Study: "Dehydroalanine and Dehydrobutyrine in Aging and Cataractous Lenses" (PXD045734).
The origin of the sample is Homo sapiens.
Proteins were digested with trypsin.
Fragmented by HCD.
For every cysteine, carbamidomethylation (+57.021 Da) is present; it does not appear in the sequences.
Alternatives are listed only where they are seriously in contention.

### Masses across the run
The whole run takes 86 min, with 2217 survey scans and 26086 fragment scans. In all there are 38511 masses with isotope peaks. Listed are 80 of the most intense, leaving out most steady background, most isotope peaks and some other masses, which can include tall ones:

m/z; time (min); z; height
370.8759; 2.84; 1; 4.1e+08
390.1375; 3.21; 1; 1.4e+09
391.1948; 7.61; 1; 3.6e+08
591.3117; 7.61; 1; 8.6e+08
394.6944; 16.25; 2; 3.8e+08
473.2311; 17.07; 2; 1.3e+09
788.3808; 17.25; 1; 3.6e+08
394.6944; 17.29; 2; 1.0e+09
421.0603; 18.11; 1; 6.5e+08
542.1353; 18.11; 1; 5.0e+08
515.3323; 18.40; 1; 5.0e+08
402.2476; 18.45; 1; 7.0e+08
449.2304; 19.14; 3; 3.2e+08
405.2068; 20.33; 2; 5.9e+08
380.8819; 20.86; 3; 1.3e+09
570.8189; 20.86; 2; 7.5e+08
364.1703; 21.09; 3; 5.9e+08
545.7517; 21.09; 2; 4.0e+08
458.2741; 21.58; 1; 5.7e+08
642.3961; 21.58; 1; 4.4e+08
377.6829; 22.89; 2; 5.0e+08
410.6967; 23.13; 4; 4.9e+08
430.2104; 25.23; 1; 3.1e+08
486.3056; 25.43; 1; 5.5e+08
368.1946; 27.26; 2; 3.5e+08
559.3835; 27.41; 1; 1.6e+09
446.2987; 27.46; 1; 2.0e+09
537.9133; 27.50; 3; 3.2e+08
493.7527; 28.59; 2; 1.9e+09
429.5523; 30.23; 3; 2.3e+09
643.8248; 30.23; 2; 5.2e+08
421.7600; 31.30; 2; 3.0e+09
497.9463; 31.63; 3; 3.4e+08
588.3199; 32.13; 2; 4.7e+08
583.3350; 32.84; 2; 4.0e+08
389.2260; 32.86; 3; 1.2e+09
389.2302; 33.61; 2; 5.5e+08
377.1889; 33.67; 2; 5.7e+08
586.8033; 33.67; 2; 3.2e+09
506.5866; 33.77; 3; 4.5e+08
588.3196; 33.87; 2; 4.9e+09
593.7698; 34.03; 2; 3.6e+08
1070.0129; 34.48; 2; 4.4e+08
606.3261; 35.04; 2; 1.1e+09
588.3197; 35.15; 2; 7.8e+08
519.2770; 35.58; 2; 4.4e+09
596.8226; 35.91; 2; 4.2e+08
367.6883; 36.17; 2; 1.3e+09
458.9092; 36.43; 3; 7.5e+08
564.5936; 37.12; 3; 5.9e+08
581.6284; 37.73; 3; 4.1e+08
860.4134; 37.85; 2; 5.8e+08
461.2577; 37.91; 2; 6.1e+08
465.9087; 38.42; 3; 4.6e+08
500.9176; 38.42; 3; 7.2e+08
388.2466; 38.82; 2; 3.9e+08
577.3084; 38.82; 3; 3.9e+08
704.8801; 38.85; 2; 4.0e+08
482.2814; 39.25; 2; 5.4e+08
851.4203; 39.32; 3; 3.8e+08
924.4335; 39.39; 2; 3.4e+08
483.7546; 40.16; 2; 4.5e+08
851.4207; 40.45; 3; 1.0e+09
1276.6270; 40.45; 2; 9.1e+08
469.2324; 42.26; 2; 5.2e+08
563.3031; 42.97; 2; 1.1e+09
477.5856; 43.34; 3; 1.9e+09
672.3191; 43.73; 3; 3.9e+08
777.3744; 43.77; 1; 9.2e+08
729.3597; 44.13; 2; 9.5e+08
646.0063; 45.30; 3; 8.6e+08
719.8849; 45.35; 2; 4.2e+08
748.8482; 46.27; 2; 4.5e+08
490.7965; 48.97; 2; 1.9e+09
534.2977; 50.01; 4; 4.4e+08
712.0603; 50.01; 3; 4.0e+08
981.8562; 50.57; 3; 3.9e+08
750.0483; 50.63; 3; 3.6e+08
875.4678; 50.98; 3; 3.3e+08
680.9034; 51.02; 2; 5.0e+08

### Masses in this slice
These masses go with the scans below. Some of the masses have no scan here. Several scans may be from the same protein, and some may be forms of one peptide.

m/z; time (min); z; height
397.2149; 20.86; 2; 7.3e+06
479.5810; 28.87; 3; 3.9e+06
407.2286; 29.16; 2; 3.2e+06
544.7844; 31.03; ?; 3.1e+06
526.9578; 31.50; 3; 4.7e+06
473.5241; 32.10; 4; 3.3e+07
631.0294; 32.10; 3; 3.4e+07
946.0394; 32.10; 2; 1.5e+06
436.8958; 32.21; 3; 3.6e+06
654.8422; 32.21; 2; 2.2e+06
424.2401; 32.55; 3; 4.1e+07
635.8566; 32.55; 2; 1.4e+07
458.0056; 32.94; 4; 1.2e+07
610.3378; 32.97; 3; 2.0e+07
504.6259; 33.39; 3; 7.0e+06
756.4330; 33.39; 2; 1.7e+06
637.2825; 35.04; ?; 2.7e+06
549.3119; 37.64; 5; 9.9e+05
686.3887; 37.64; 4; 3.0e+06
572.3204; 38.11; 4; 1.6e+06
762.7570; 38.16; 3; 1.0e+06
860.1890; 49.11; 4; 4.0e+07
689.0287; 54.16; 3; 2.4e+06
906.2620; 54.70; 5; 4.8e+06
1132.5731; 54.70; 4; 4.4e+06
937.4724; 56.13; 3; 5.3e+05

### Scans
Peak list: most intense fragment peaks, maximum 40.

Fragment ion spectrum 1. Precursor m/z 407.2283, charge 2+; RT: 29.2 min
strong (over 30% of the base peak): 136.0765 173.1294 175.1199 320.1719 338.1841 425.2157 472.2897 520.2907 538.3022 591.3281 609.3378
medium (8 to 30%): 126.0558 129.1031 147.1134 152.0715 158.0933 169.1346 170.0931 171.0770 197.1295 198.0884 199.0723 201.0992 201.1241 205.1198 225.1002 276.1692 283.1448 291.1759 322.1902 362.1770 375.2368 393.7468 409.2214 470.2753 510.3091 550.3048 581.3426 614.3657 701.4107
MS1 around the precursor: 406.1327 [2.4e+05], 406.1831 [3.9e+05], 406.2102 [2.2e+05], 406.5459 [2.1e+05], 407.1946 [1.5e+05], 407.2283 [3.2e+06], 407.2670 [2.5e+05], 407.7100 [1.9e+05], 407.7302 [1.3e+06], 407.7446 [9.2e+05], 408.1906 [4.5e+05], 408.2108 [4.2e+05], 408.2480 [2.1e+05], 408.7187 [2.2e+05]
Candidates:
1) SLHSIAVS, probability 0.95
Protein: Gap junction alpha-8 protein (GJA8, P48165)
Ions assigned:
* 205.12 = y2+
* 201.12 = b2+
* 338.18 = b3+
* 425.22 = b4+
* 538.30 = b5+
* 609.34 = b6+
* 320.17 = b3-H2O+
* 520.29 = b5-H2O+
* 591.33 = b6-H2O+
* 173.13 = a2+
* 510.31 = a5+
* 581.34 = a6+
* 225.10 = internal HS
* 409.22 = internal HSIA

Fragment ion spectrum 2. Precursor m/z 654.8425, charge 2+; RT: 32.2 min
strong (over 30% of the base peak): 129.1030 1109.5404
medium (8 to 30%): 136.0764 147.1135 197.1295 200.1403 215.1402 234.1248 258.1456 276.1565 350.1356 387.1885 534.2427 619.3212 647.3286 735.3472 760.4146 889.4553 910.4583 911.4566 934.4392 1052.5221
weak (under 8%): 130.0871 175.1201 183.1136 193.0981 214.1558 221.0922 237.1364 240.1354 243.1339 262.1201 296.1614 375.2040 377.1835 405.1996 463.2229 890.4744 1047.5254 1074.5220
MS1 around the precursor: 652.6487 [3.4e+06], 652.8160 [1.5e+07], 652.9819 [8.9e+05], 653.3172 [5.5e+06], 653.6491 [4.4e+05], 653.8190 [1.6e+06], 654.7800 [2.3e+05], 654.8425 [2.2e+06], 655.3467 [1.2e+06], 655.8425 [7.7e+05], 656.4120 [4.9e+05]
Candidates:
1) AKGYQ(+0.98)LLEEEK, probability 0.99
Protein: Gap junction alpha-8 protein (GJA8, P48165)
Ions assigned:
* 147.11 = y1+
* 276.16 = y2+
* 405.20 = y3+
* 534.24 = y4+
* 647.33 = y5+
* 760.41 = y6+
* 889.46 = y7+
* 1052.52 = y8+
* 1109.54 = y9+
* 619.32 = y10++
* 200.14 = b2+
* 129.10 = y1-H2O+
* 130.09 = y1-NH3+
* 258.15 = y2-H2O+
* 387.19 = y3-H2O+
* 183.11 = b2-NH3+
* 240.14 = b3-NH3+
* 193.10 = internal GY-CO
* 215.14 = internal Q(+0.98)L-CO
* 221.09 = internal GY
* 243.13 = internal Q(+0.98)L
* 350.14 = internal GYQ(+0.98)
* 463.22 = internal GYQ(+0.98)L
* 136.08 = immonium Y

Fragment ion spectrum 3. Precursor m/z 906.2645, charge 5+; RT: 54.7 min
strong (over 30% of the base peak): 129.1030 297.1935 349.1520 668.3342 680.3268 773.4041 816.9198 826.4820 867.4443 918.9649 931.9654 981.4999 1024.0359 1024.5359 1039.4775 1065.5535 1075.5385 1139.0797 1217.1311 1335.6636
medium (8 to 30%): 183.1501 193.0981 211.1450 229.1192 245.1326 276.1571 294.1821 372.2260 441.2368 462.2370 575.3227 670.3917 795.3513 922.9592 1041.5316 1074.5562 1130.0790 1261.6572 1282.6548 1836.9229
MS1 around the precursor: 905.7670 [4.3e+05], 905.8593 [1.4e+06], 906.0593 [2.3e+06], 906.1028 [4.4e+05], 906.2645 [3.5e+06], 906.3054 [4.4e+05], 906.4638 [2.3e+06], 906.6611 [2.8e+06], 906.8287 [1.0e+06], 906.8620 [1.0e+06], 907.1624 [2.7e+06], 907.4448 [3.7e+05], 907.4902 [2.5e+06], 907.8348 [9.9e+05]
Candidates:
1) GYQLLEEEKIVSHYFPLTEVGMVETSPLPAKPFN(+0.98)QFEEK picked at isotope +2, probability 0.90
Protein: Gap junction alpha-8 protein (GJA8, P48165)
Ions assigned:
* 276.16 = y2+
* 680.33 = y5+
* 795.35 = y6+
* 1039.48 = y8+
* 1335.66 = y11+
* 668.33 = y11++
* 773.40 = y13++
* 816.92 = y14++
* 867.44 = y15++
* 931.97 = y16++
* 981.50 = y17++
* 1075.54 = y19++
* 349.15 = b3+
* 462.24 = b4+
* 575.32 = b5+
* 1836.92 = b15+
* 918.96 = b15++
* 1024.04 = b17++
* 1074.56 = b18++
* 1139.08 = b19++
* 1217.13 = b21++
* 1282.65 = b22++
* 129.10 = y1-H2O+
* 922.96 = y16-H2O++
* 1065.55 = b18-H2O++
* 1130.08 = b19-H2O++
* 193.10 = a2+
* 183.15 = internal PL-CO
* 211.15 = internal PL
* 229.12 = internal EV
* 297.19 = internal PAK
* 441.24 = internal PLTE
* 1024.54 = b17++ isotope

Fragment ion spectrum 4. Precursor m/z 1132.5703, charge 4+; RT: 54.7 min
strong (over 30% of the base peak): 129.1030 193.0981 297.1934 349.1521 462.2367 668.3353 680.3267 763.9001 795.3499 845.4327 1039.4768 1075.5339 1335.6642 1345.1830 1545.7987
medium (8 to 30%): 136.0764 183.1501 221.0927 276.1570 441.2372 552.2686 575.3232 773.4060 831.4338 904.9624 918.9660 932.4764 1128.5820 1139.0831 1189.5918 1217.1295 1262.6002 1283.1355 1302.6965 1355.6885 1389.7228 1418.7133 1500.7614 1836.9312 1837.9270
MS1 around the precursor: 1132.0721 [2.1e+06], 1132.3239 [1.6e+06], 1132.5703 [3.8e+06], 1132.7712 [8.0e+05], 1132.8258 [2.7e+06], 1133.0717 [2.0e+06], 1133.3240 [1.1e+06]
Candidates:
1) GYQLLEEEKIVSHYFPLTEVGMVETSPLPAKPFN(+0.98)QFEEK picked at isotope +2, probability 0.85
Protein: Gap junction alpha-8 protein (GJA8, P48165)
Ions assigned:
* 276.16 = y2+
* 552.27 = y4+
* 680.33 = y5+
* 795.35 = y6+
* 1039.48 = y8+
* 1335.66 = y11+
* 668.34 = y11++
* 1545.80 = y13+
* 773.41 = y13++
* 1075.53 = y19++
* 1189.59 = y21++
* 1345.18 = y24++
* 1418.71 = y25++
* 221.09 = b2+
* 349.15 = b3+
* 462.24 = b4+
* 575.32 = b5+
* 1302.70 = b11+
* 1389.72 = b12+
* 763.90 = b13++
* 845.43 = b14++
* 1836.93 = b15+
* 918.97 = b15++
* 1139.08 = b19++
* 1217.13 = b21++
* 129.10 = y1-H2O+
* 1837.93 = y32-H2O++
* 193.10 = a2+
* 297.19 = internal PAK
* 441.24 = internal PLTE
* 136.08 = immonium Y

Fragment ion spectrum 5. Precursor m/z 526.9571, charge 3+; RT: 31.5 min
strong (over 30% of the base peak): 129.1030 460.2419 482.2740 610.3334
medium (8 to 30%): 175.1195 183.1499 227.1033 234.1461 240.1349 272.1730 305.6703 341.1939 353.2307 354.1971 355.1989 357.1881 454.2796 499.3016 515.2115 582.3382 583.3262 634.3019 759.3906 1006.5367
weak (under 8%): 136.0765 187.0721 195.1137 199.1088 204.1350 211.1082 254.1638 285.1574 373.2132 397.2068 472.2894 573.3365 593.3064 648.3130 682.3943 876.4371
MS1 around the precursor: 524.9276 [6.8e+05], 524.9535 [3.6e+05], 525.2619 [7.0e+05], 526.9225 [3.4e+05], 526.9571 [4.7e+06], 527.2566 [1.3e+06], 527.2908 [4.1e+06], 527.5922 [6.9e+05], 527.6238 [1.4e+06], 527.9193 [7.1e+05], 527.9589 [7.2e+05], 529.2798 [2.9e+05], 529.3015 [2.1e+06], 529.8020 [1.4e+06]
Candidates:
1) RPVEQPLGEIPEKS, probability 0.99
Protein: Gap junction alpha-8 protein (GJA8, P48165)
Ions assigned:
* 234.15 = y2+
* 460.24 = y4+
* 759.39 = y7+
* 254.16 = b2+
* 353.23 = b3+
* 482.27 = b4+
* 610.33 = b5+
* 305.67 = b5++
* 354.20 = b6++
* 1006.54 = b9+
* 593.31 = b5-NH3+
* 454.28 = a4+
* 582.34 = a5+
* 187.07 = internal GE
* 199.11 = internal PE-CO
* 227.10 = internal PE
* 355.20 = internal PEK
* 397.21 = internal PLGE

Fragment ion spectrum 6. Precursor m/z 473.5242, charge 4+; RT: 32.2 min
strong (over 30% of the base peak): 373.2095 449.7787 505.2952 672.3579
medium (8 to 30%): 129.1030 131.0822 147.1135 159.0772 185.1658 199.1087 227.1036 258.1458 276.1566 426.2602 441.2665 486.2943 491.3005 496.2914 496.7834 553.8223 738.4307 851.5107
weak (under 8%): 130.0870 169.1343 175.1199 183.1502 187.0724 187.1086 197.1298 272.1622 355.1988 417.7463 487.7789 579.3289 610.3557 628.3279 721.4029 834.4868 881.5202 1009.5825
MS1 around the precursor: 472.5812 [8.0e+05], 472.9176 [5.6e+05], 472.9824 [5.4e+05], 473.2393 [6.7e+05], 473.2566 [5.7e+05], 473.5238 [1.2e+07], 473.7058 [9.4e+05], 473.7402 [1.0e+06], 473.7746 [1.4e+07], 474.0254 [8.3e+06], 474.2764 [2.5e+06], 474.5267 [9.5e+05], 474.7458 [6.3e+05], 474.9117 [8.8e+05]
Candidates:
1) SALKRPVEQPLGEIPEK, probability 0.99
Protein: Gap junction alpha-8 protein (GJA8, P48165)
Ions assigned:
* 147.11 = y1+
* 276.16 = y2+
* 373.21 = y3+
* 187.11 = y3++
* 486.29 = y4+
* 672.36 = y6+
* 159.08 = b2+
* 272.16 = b3+
* 881.52 = b8+
* 441.27 = b8++
* 1009.58 = b9+
* 505.30 = b9++
* 553.82 = b10++
* 129.10 = y1-H2O+
* 130.09 = y1-NH3+
* 258.15 = y2-H2O+
* 355.20 = y3-H2O+
* 496.29 = b9-H2O++
* 496.78 = b9-NH3++
* 131.08 = a2+
* 169.13 = internal PV-CO
* 187.07 = internal GE
* 197.13 = internal PV
* 199.11 = internal PE-CO
* 227.10 = internal PE

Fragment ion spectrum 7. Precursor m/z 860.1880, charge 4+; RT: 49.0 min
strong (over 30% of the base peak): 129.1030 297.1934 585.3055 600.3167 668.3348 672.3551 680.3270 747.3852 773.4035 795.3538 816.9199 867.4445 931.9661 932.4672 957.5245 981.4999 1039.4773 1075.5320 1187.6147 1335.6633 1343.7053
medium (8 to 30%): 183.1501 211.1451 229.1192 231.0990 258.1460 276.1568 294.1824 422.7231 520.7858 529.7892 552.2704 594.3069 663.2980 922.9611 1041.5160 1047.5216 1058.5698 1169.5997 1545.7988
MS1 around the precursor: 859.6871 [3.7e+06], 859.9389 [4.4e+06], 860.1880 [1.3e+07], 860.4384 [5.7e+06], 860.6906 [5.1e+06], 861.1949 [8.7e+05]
Candidates:
1) IVSHYFPLTEVGMVETSPLPAKPFN(+0.98)QFEEK picked at isotope +2, probability 0.90
Protein: Gap junction alpha-8 protein (GJA8, P48165)
Ions assigned:
* 276.16 = y2+
* 552.27 = y4+
* 680.33 = y5+
* 795.35 = y6+
* 1039.48 = y8+
* 1335.66 = y11+
* 668.33 = y11++
* 1545.80 = y13+
* 773.40 = y13++
* 816.92 = y14++
* 867.44 = y15++
* 931.97 = y16++
* 981.50 = y17++
* 1075.53 = y19++
* 600.32 = b5+
* 747.39 = b6+
* 422.72 = b7++
* 957.52 = b8+
* 1058.57 = b9+
* 529.79 = b9++
* 1187.61 = b10+
* 594.31 = b10++
* 1343.71 = b12+
* 672.36 = b12++
* 129.10 = y1-H2O+
* 258.15 = y2-H2O+
* 663.30 = y5-NH3+
* 922.96 = y16-H2O++
* 520.79 = b9-H2O++
* 1169.60 = b10-H2O+
* 585.31 = b10-H2O++
* 183.15 = internal PL-CO
* 211.15 = internal PL
* 229.12 = internal EV
* 231.10 = internal TE
* 297.19 = internal PAK
* 932.47 = y16++ isotope

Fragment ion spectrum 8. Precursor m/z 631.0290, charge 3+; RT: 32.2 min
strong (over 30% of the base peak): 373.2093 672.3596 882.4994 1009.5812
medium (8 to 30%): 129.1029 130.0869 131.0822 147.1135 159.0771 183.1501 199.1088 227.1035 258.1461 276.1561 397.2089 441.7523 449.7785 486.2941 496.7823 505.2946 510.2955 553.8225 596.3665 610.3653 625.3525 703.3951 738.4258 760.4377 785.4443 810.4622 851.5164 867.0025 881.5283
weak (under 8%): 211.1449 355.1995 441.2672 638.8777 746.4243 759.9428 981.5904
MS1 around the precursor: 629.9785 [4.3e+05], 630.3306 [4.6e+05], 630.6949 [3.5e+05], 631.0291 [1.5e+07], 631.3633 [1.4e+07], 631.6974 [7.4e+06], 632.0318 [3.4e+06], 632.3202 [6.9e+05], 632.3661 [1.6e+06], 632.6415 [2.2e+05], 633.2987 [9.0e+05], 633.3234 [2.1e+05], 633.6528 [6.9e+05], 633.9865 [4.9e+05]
Same neutral mass as scan 6, at another charge and at about the same time. The peaks in common include scan 6's b9+, b9++, b10++, y1+, y2+, y3+, y4+ and y6+.
Candidates:
1) SALKRPVEQPLGEIPEK, probability 0.99
Protein: Gap junction alpha-8 protein (GJA8, P48165)
Ions assigned:
* 147.11 = y1+
* 276.16 = y2+
* 373.21 = y3+
* 486.29 = y4+
* 672.36 = y6+
* 785.44 = y7+
* 882.50 = y8+
* 441.75 = y8++
* 746.42 = y13++
* 810.46 = y14++
* 867.00 = y15++
* 159.08 = b2+
* 881.53 = b8+
* 441.27 = b8++
* 1009.58 = b9+
* 505.29 = b9++
* 553.82 = b10++
* 610.37 = b11++
* 638.88 = b12++
* 703.40 = b13++
* 759.94 = b14++
* 129.10 = y1-H2O+
* 130.09 = y1-NH3+
* 258.15 = y2-H2O+
* 355.20 = y3-H2O+
* 496.78 = b9-NH3++
* 131.08 = a2+
* 981.59 = a9+
* 625.35 = p-NH3+++
* 183.15 = internal PL-CO
* 199.11 = internal PE-CO
* 211.14 = internal PL
* 227.10 = internal PE
* 397.21 = internal PLGE
* 510.30 = internal PLGEI
* 760.44 = b14++ isotope

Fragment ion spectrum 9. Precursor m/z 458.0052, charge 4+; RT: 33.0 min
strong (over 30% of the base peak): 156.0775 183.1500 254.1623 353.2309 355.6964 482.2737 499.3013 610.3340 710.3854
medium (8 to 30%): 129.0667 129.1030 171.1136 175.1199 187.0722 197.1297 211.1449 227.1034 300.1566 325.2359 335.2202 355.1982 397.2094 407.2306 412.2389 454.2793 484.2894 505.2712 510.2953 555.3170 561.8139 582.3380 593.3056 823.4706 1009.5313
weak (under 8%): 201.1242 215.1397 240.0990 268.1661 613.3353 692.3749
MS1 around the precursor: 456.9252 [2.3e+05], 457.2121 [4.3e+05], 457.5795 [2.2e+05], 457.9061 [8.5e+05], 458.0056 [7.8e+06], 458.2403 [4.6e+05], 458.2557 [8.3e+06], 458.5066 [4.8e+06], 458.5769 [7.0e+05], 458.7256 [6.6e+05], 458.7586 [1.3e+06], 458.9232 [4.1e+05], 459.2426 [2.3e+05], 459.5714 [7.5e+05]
Against scan 5, this peptide measures about 250.14 Da heavier. Shared peaks include scan 5's b2+, b3+, b4+ and b5+. Shifted by that mass: that scan's y2+ to 484.29 (y4+ here), y4+ to 710.39 (y6+ here), y7+ to 1009.53 (y9+ here).
Candidates:
1) RPVEQPLGEIPEKSLH, probability 0.99
Protein: Gap junction alpha-8 protein (GJA8, P48165)
Ions assigned:
* 156.08 = y1+
* 484.29 = y4+
* 613.34 = y5+
* 710.39 = y6+
* 355.70 = y6++
* 823.47 = y7+
* 412.24 = y7++
* 1009.53 = y9+
* 505.27 = y9++
* 561.81 = y10++
* 407.23 = y11+++
* 254.16 = b2+
* 353.23 = b3+
* 482.27 = b4+
* 610.33 = b5+
* 692.37 = y6-H2O+
* 335.22 = b3-H2O+
* 593.31 = b5-NH3+
* 325.24 = a3+
* 454.28 = a4+
* 582.34 = a5+
* 171.11 = internal LG
* 183.15 = internal PL-CO
* 187.07 = internal GE
* 197.13 = internal PV
* 201.12 = internal SL
* 211.14 = internal PL
* 227.10 = internal PE
* 268.17 = internal PLG
* 300.16 = internal LGE
* 355.20 = internal PEK
* 397.21 = internal PLGE
* 510.30 = internal PLGEI
* 555.32 = internal PEKSL

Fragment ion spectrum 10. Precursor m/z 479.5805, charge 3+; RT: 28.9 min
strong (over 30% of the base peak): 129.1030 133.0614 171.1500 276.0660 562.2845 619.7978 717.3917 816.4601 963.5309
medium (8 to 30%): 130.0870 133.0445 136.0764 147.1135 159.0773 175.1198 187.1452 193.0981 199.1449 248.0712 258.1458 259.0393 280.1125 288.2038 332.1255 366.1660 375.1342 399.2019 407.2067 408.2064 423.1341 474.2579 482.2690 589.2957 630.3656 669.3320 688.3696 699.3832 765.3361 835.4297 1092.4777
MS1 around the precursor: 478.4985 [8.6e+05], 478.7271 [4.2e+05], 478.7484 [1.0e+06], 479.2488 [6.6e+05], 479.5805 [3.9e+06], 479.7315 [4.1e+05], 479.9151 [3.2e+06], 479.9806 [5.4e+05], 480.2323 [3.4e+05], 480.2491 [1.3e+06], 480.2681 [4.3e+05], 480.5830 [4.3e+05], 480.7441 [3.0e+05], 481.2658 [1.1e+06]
Candidates:
1) VVDCFVSRPTEK, probability 0.99
Protein: Gap junction alpha-8 protein (GJA8, P48165) (or a close relative)
Ions assigned:
* 147.11 = y1+
* 474.26 = y4+
* 630.37 = y5+
* 717.39 = y6+
* 816.46 = y7+
* 963.53 = y8+
* 482.27 = y8++
* 562.28 = y9++
* 619.80 = y10++
* 669.33 = y11++
* 199.14 = b2+
* 129.10 = y1-H2O+
* 130.09 = y1-NH3+
* 258.15 = y2-H2O+
* 699.38 = y6-H2O+
* 171.15 = a2+
* 248.07 = internal DC-CO
* 276.07 = internal DC
* 375.13 = internal VDC
* 423.13 = internal DCF
* 133.04 = immonium C(cam)

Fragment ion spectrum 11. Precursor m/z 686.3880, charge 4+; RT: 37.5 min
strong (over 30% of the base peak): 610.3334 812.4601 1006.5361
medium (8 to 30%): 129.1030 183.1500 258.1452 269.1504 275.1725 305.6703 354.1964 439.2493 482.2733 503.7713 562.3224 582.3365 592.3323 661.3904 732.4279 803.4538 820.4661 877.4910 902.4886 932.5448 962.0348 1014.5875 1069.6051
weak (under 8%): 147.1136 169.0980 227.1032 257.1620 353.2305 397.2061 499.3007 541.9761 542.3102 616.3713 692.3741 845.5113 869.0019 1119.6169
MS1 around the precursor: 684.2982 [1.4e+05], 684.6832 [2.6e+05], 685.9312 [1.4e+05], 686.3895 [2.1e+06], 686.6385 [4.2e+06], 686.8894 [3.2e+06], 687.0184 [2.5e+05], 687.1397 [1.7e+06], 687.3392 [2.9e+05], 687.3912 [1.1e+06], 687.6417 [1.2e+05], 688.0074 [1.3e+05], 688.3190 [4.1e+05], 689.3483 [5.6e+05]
Compared with scan 9, the neutral mass is about 913.53 Da heavier. Shared peaks include that scan's b3+, b4+ and b5+. Shifted by that mass, divided by the ion's charge: that scan's y1+ to 1069.61 (y10+ here), y6++ to 812.46 (y15++ here), y7++ to 869.00 (y16++ here), y9++ to 962.03 (y18++ here).
Candidates:
1) RPVEQPLGEIPEKSLHSIAVSSIQK, probability 0.99
Protein: Gap junction alpha-8 protein (GJA8, P48165)
Ions assigned:
* 147.11 = y1+
* 275.17 = y2+
* 562.32 = y5+
* 661.39 = y6+
* 732.43 = y7+
* 845.51 = y8+
* 932.54 = y9+
* 1069.61 = y10+
* 812.46 = y15++
* 541.98 = y15+++
* 869.00 = y16++
* 962.03 = y18++
* 353.23 = b3+
* 482.27 = b4+
* 610.33 = b5+
* 305.67 = b5++
* 354.20 = b6++
* 820.47 = b7+
* 877.49 = b8+
* 439.25 = b8++
* 1006.54 = b9+
* 503.77 = b9++
* 1119.62 = b10+
* 129.10 = y1-H2O+
* 257.16 = y2-H2O+
* 258.15 = y2-NH3+
* 582.34 = a5+
* 227.10 = internal PE
* 692.37 = internal PEKSLH
* 542.31 = y15+++ isotope

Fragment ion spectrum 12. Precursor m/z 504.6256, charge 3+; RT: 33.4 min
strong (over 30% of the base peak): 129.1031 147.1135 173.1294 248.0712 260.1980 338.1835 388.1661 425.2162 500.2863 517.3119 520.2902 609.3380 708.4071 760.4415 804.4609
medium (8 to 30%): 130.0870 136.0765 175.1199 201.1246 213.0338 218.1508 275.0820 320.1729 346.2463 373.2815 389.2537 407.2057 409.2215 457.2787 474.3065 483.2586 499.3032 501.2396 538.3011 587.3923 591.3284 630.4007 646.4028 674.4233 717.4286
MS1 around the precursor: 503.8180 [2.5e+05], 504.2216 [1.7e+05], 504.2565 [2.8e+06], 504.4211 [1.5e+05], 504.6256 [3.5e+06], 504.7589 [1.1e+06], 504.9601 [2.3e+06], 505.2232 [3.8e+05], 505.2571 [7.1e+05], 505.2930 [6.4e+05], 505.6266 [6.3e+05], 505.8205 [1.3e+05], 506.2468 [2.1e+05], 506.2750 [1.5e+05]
Relative to scan 1, this peptide measures about 698.41 Da heavier. Shared peaks include that scan's b2+, b3+, b4+, b5+ and b6+.
Candidates:
1) SLHSIAVSSIQK(+43.01)AK, probability 0.90
Protein: Gap junction alpha-8 protein (GJA8, P48165)
Ions assigned:
* 147.11 = y1+
* 218.15 = y2+
* 389.25 = y3+
* 517.31 = y4+
* 630.40 = y5+
* 717.43 = y6+
* 804.46 = y7+
* 201.12 = b2+
* 338.18 = b3+
* 425.22 = b4+
* 538.30 = b5+
* 609.34 = b6+
* 708.41 = b7+
* 129.10 = y1-H2O+
* 130.09 = y1-NH3+
* 499.30 = y4-H2O+
* 500.29 = y4-NH3+
* 320.17 = b3-H2O+
* 407.21 = b4-H2O+
* 520.29 = b5-H2O+
* 591.33 = b6-H2O+
* 173.13 = a2+
* 409.22 = internal HSIA

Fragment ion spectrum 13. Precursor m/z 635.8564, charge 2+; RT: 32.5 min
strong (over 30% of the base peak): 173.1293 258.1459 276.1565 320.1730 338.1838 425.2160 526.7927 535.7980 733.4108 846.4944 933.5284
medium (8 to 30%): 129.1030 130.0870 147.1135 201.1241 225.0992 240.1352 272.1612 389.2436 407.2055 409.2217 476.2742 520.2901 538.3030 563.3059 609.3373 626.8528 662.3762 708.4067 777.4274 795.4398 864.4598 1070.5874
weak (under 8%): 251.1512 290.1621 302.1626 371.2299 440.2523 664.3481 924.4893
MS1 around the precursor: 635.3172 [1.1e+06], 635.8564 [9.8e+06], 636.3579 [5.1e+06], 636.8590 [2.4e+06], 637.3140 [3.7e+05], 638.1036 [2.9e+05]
Relative to scan 1, the neutral mass is about 457.26 Da heavier. Shared peaks include that scan's b2+, b3+, b4+, b5+ and b6+. Shifted by that mass: that scan's y2+ to 662.38 (y6+ here).
Candidates:
1) SLHSIAVSSIQ(+0.98)K, probability 0.99
Protein: Gap junction alpha-8 protein (GJA8, P48165)
Ions assigned:
* 147.11 = y1+
* 276.16 = y2+
* 389.24 = y3+
* 476.27 = y4+
* 563.31 = y5+
* 662.38 = y6+
* 733.41 = y7+
* 846.49 = y8+
* 933.53 = y9+
* 1070.59 = y10+
* 535.80 = y10++
* 201.12 = b2+
* 338.18 = b3+
* 425.22 = b4+
* 538.30 = b5+
* 609.34 = b6+
* 708.41 = b7+
* 795.44 = b8+
* 129.10 = y1-H2O+
* 130.09 = y1-NH3+
* 258.15 = y2-H2O+
* 371.23 = y3-H2O+
* 526.79 = y10-H2O++
* 320.17 = b3-H2O+
* 407.21 = b4-H2O+
* 520.29 = b5-H2O+
* 777.43 = b8-H2O+
* 864.46 = b9-H2O+
* 173.13 = a2+
* 626.85 = p-H2O++
* 225.10 = internal HS
* 251.15 = internal LH
* 272.16 = internal SIA
* 409.22 = internal HSIA

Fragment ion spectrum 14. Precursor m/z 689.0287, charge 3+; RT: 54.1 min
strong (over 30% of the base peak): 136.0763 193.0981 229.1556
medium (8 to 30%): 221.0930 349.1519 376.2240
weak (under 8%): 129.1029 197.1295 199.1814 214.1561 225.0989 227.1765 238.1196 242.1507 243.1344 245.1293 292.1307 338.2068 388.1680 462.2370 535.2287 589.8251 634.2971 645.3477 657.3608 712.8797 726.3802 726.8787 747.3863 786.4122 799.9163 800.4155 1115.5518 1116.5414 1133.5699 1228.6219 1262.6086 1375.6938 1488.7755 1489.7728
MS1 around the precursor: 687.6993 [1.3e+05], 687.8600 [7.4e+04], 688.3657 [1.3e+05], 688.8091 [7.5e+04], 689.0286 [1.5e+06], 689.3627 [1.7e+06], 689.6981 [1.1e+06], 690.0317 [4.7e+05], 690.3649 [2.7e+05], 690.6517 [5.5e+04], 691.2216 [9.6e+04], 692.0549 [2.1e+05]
Candidates:
1) GYQLLEEEKIVSHYFPL, probability 0.85
Protein: Gap junction alpha-8 protein (GJA8, P48165)
Ions assigned:
* 229.16 = y2+
* 376.22 = y3+
* 221.09 = b2+
* 349.15 = b3+
* 462.24 = b4+
* 193.10 = a2+
* 199.18 = internal LL-CO
* 214.16 = internal QL-CO
* 225.10 = internal SH
* 227.18 = internal LL
* 242.15 = internal QL
* 243.13 = internal LE
* 245.13 = internal FP
* 292.13 = internal YQ
* 535.23 = internal SHYF
* 136.08 = immonium Y

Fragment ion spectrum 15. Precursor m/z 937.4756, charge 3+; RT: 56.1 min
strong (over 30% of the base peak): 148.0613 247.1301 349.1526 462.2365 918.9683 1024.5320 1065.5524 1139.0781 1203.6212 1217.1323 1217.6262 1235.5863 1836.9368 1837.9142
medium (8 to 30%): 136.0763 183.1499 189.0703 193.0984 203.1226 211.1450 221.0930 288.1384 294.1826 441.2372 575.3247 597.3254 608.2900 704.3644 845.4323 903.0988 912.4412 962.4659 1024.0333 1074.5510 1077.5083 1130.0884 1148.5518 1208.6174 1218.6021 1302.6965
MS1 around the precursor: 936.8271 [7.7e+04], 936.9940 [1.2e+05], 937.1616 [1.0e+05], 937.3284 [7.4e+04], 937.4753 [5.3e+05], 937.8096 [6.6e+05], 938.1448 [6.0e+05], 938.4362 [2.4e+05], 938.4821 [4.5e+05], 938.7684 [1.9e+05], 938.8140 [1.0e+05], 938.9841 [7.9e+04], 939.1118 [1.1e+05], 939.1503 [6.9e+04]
Compared with scan 14, this peptide measures about 745.34 Da heavier. Shared peaks include scan 14's b2+, b3+ and b4+.
Candidates:
1) GYQLLEEEKIVSHYFPLTEVGMVE, probability 0.99
Protein: Gap junction alpha-8 protein (GJA8, P48165)
Ions assigned:
* 148.06 = y1+
* 247.13 = y2+
* 221.09 = b2+
* 349.15 = b3+
* 462.24 = b4+
* 575.32 = b5+
* 704.36 = b6+
* 1203.62 = b10+
* 1302.70 = b11+
* 845.43 = b14++
* 1836.94 = b15+
* 918.97 = b15++
* 1024.03 = b17++
* 1074.55 = b18++
* 1139.08 = b19++
* 1217.13 = b21++
* 1065.55 = b18-H2O++
* 1130.09 = b19-H2O++
* 1208.62 = b21-NH3++
* 193.10 = a2+
* 183.15 = internal PL-CO
* 189.07 = internal GM
* 211.15 = internal PL
* 288.14 = internal VGM
* 441.24 = internal PLTE
* 597.33 = internal PLTEVG
* 136.08 = immonium Y
* 1024.53 = b17++ isotope
* 1217.63 = b21++ isotope

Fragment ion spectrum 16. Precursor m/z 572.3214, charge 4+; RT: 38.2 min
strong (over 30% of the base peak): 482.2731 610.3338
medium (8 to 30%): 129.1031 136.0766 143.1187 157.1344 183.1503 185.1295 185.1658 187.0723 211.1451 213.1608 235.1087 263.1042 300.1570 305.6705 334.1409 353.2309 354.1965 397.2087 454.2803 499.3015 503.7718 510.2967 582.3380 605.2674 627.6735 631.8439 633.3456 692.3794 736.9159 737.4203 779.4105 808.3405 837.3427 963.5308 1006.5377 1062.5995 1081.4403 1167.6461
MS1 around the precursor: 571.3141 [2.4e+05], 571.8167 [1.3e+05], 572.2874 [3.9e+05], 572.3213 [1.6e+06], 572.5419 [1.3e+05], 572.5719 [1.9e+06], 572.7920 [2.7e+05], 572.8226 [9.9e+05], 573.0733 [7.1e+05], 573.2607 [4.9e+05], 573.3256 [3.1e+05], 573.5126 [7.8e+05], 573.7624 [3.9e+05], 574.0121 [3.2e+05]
Compared with scan 11, this peptide measures about 456.27 Da lighter. Shared peaks include that scan's b3+, b4+, b5+, b5++, b6++, b9+ and b9++.
Candidates:
1) RPVEQPLGEIPEKSLHSIAVS, probability 0.90
Protein: Gap junction alpha-8 protein (GJA8, P48165)
Ions assigned:
* 1167.65 = y11+
* 353.23 = b3+
* 482.27 = b4+
* 610.33 = b5+
* 305.67 = b5++
* 354.20 = b6++
* 1006.54 = b9+
* 503.77 = b9++
* 633.35 = b17+++
* 454.28 = a4+
* 582.34 = a5+
* 157.13 = internal IA-CO
* 183.15 = internal PL-CO
* 185.13 = internal IA
* 187.07 = internal GE
* 211.15 = internal PL
* 300.16 = internal LGE
* 397.21 = internal PLGE
* 510.30 = internal PLGEI
* 692.38 = internal PEKSLH

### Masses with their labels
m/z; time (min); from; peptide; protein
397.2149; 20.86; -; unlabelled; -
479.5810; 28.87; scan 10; VVDCFVSRPTEK; GJA8 (or a close relative)
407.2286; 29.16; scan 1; SLHSIAVS; GJA8
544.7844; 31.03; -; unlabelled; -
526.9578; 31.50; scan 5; RPVEQPLGEIPEKS; GJA8
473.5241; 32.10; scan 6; SALKRPVEQPLGEIPEK; GJA8
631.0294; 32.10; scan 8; SALKRPVEQPLGEIPEK; GJA8
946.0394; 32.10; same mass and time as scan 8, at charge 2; SALKRPVEQPLGEIPEK; GJA8
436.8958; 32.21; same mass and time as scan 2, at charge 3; AKGYQ(+0.98)LLEEEK; GJA8
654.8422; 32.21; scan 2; AKGYQ(+0.98)LLEEEK; GJA8
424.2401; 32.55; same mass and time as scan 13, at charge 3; SLHSIAVSSIQ(+0.98)K; GJA8
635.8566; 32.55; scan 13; SLHSIAVSSIQ(+0.98)K; GJA8
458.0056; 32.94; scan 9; RPVEQPLGEIPEKSLH; GJA8
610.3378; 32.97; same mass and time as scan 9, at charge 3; RPVEQPLGEIPEKSLH; GJA8
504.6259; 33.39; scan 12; SLHSIAVSSIQK(+43.01)AK; GJA8
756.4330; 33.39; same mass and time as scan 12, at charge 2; SLHSIAVSSIQK(+43.01)AK; GJA8
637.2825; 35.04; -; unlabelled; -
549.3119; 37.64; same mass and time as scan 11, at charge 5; RPVEQPLGEIPEKSLHSIAVSSIQK; GJA8
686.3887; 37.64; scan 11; RPVEQPLGEIPEKSLHSIAVSSIQK; GJA8
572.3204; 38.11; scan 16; RPVEQPLGEIPEKSLHSIAVS; GJA8
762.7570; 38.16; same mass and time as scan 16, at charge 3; RPVEQPLGEIPEKSLHSIAVS; GJA8
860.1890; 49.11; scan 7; IVSHYFPLTEVGMVETSPLPAKPFN(+0.98)QFEEK picked at isotope +2; GJA8
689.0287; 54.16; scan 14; GYQLLEEEKIVSHYFPL; GJA8
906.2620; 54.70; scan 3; GYQLLEEEKIVSHYFPLTEVGMVETSPLPAKPFN(+0.98)QFEEK picked at isotope +2; GJA8
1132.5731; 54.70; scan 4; GYQLLEEEKIVSHYFPLTEVGMVETSPLPAKPFN(+0.98)QFEEK picked at isotope +2; GJA8
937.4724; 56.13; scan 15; GYQLLEEEKIVSHYFPLTEVGMVE; GJA8

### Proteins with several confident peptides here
- Scans 1, 2, 3, 4, 5, 6, 7, 8, 9, 10, 11, 12, 13, 14, 15 and 16: 14 peptides of Gap junction alpha-8 protein (GJA8, P48165). These scans cover residues 191-202 and 234-303 of its 433 residues. 1 of the peptides could also come from a close relative.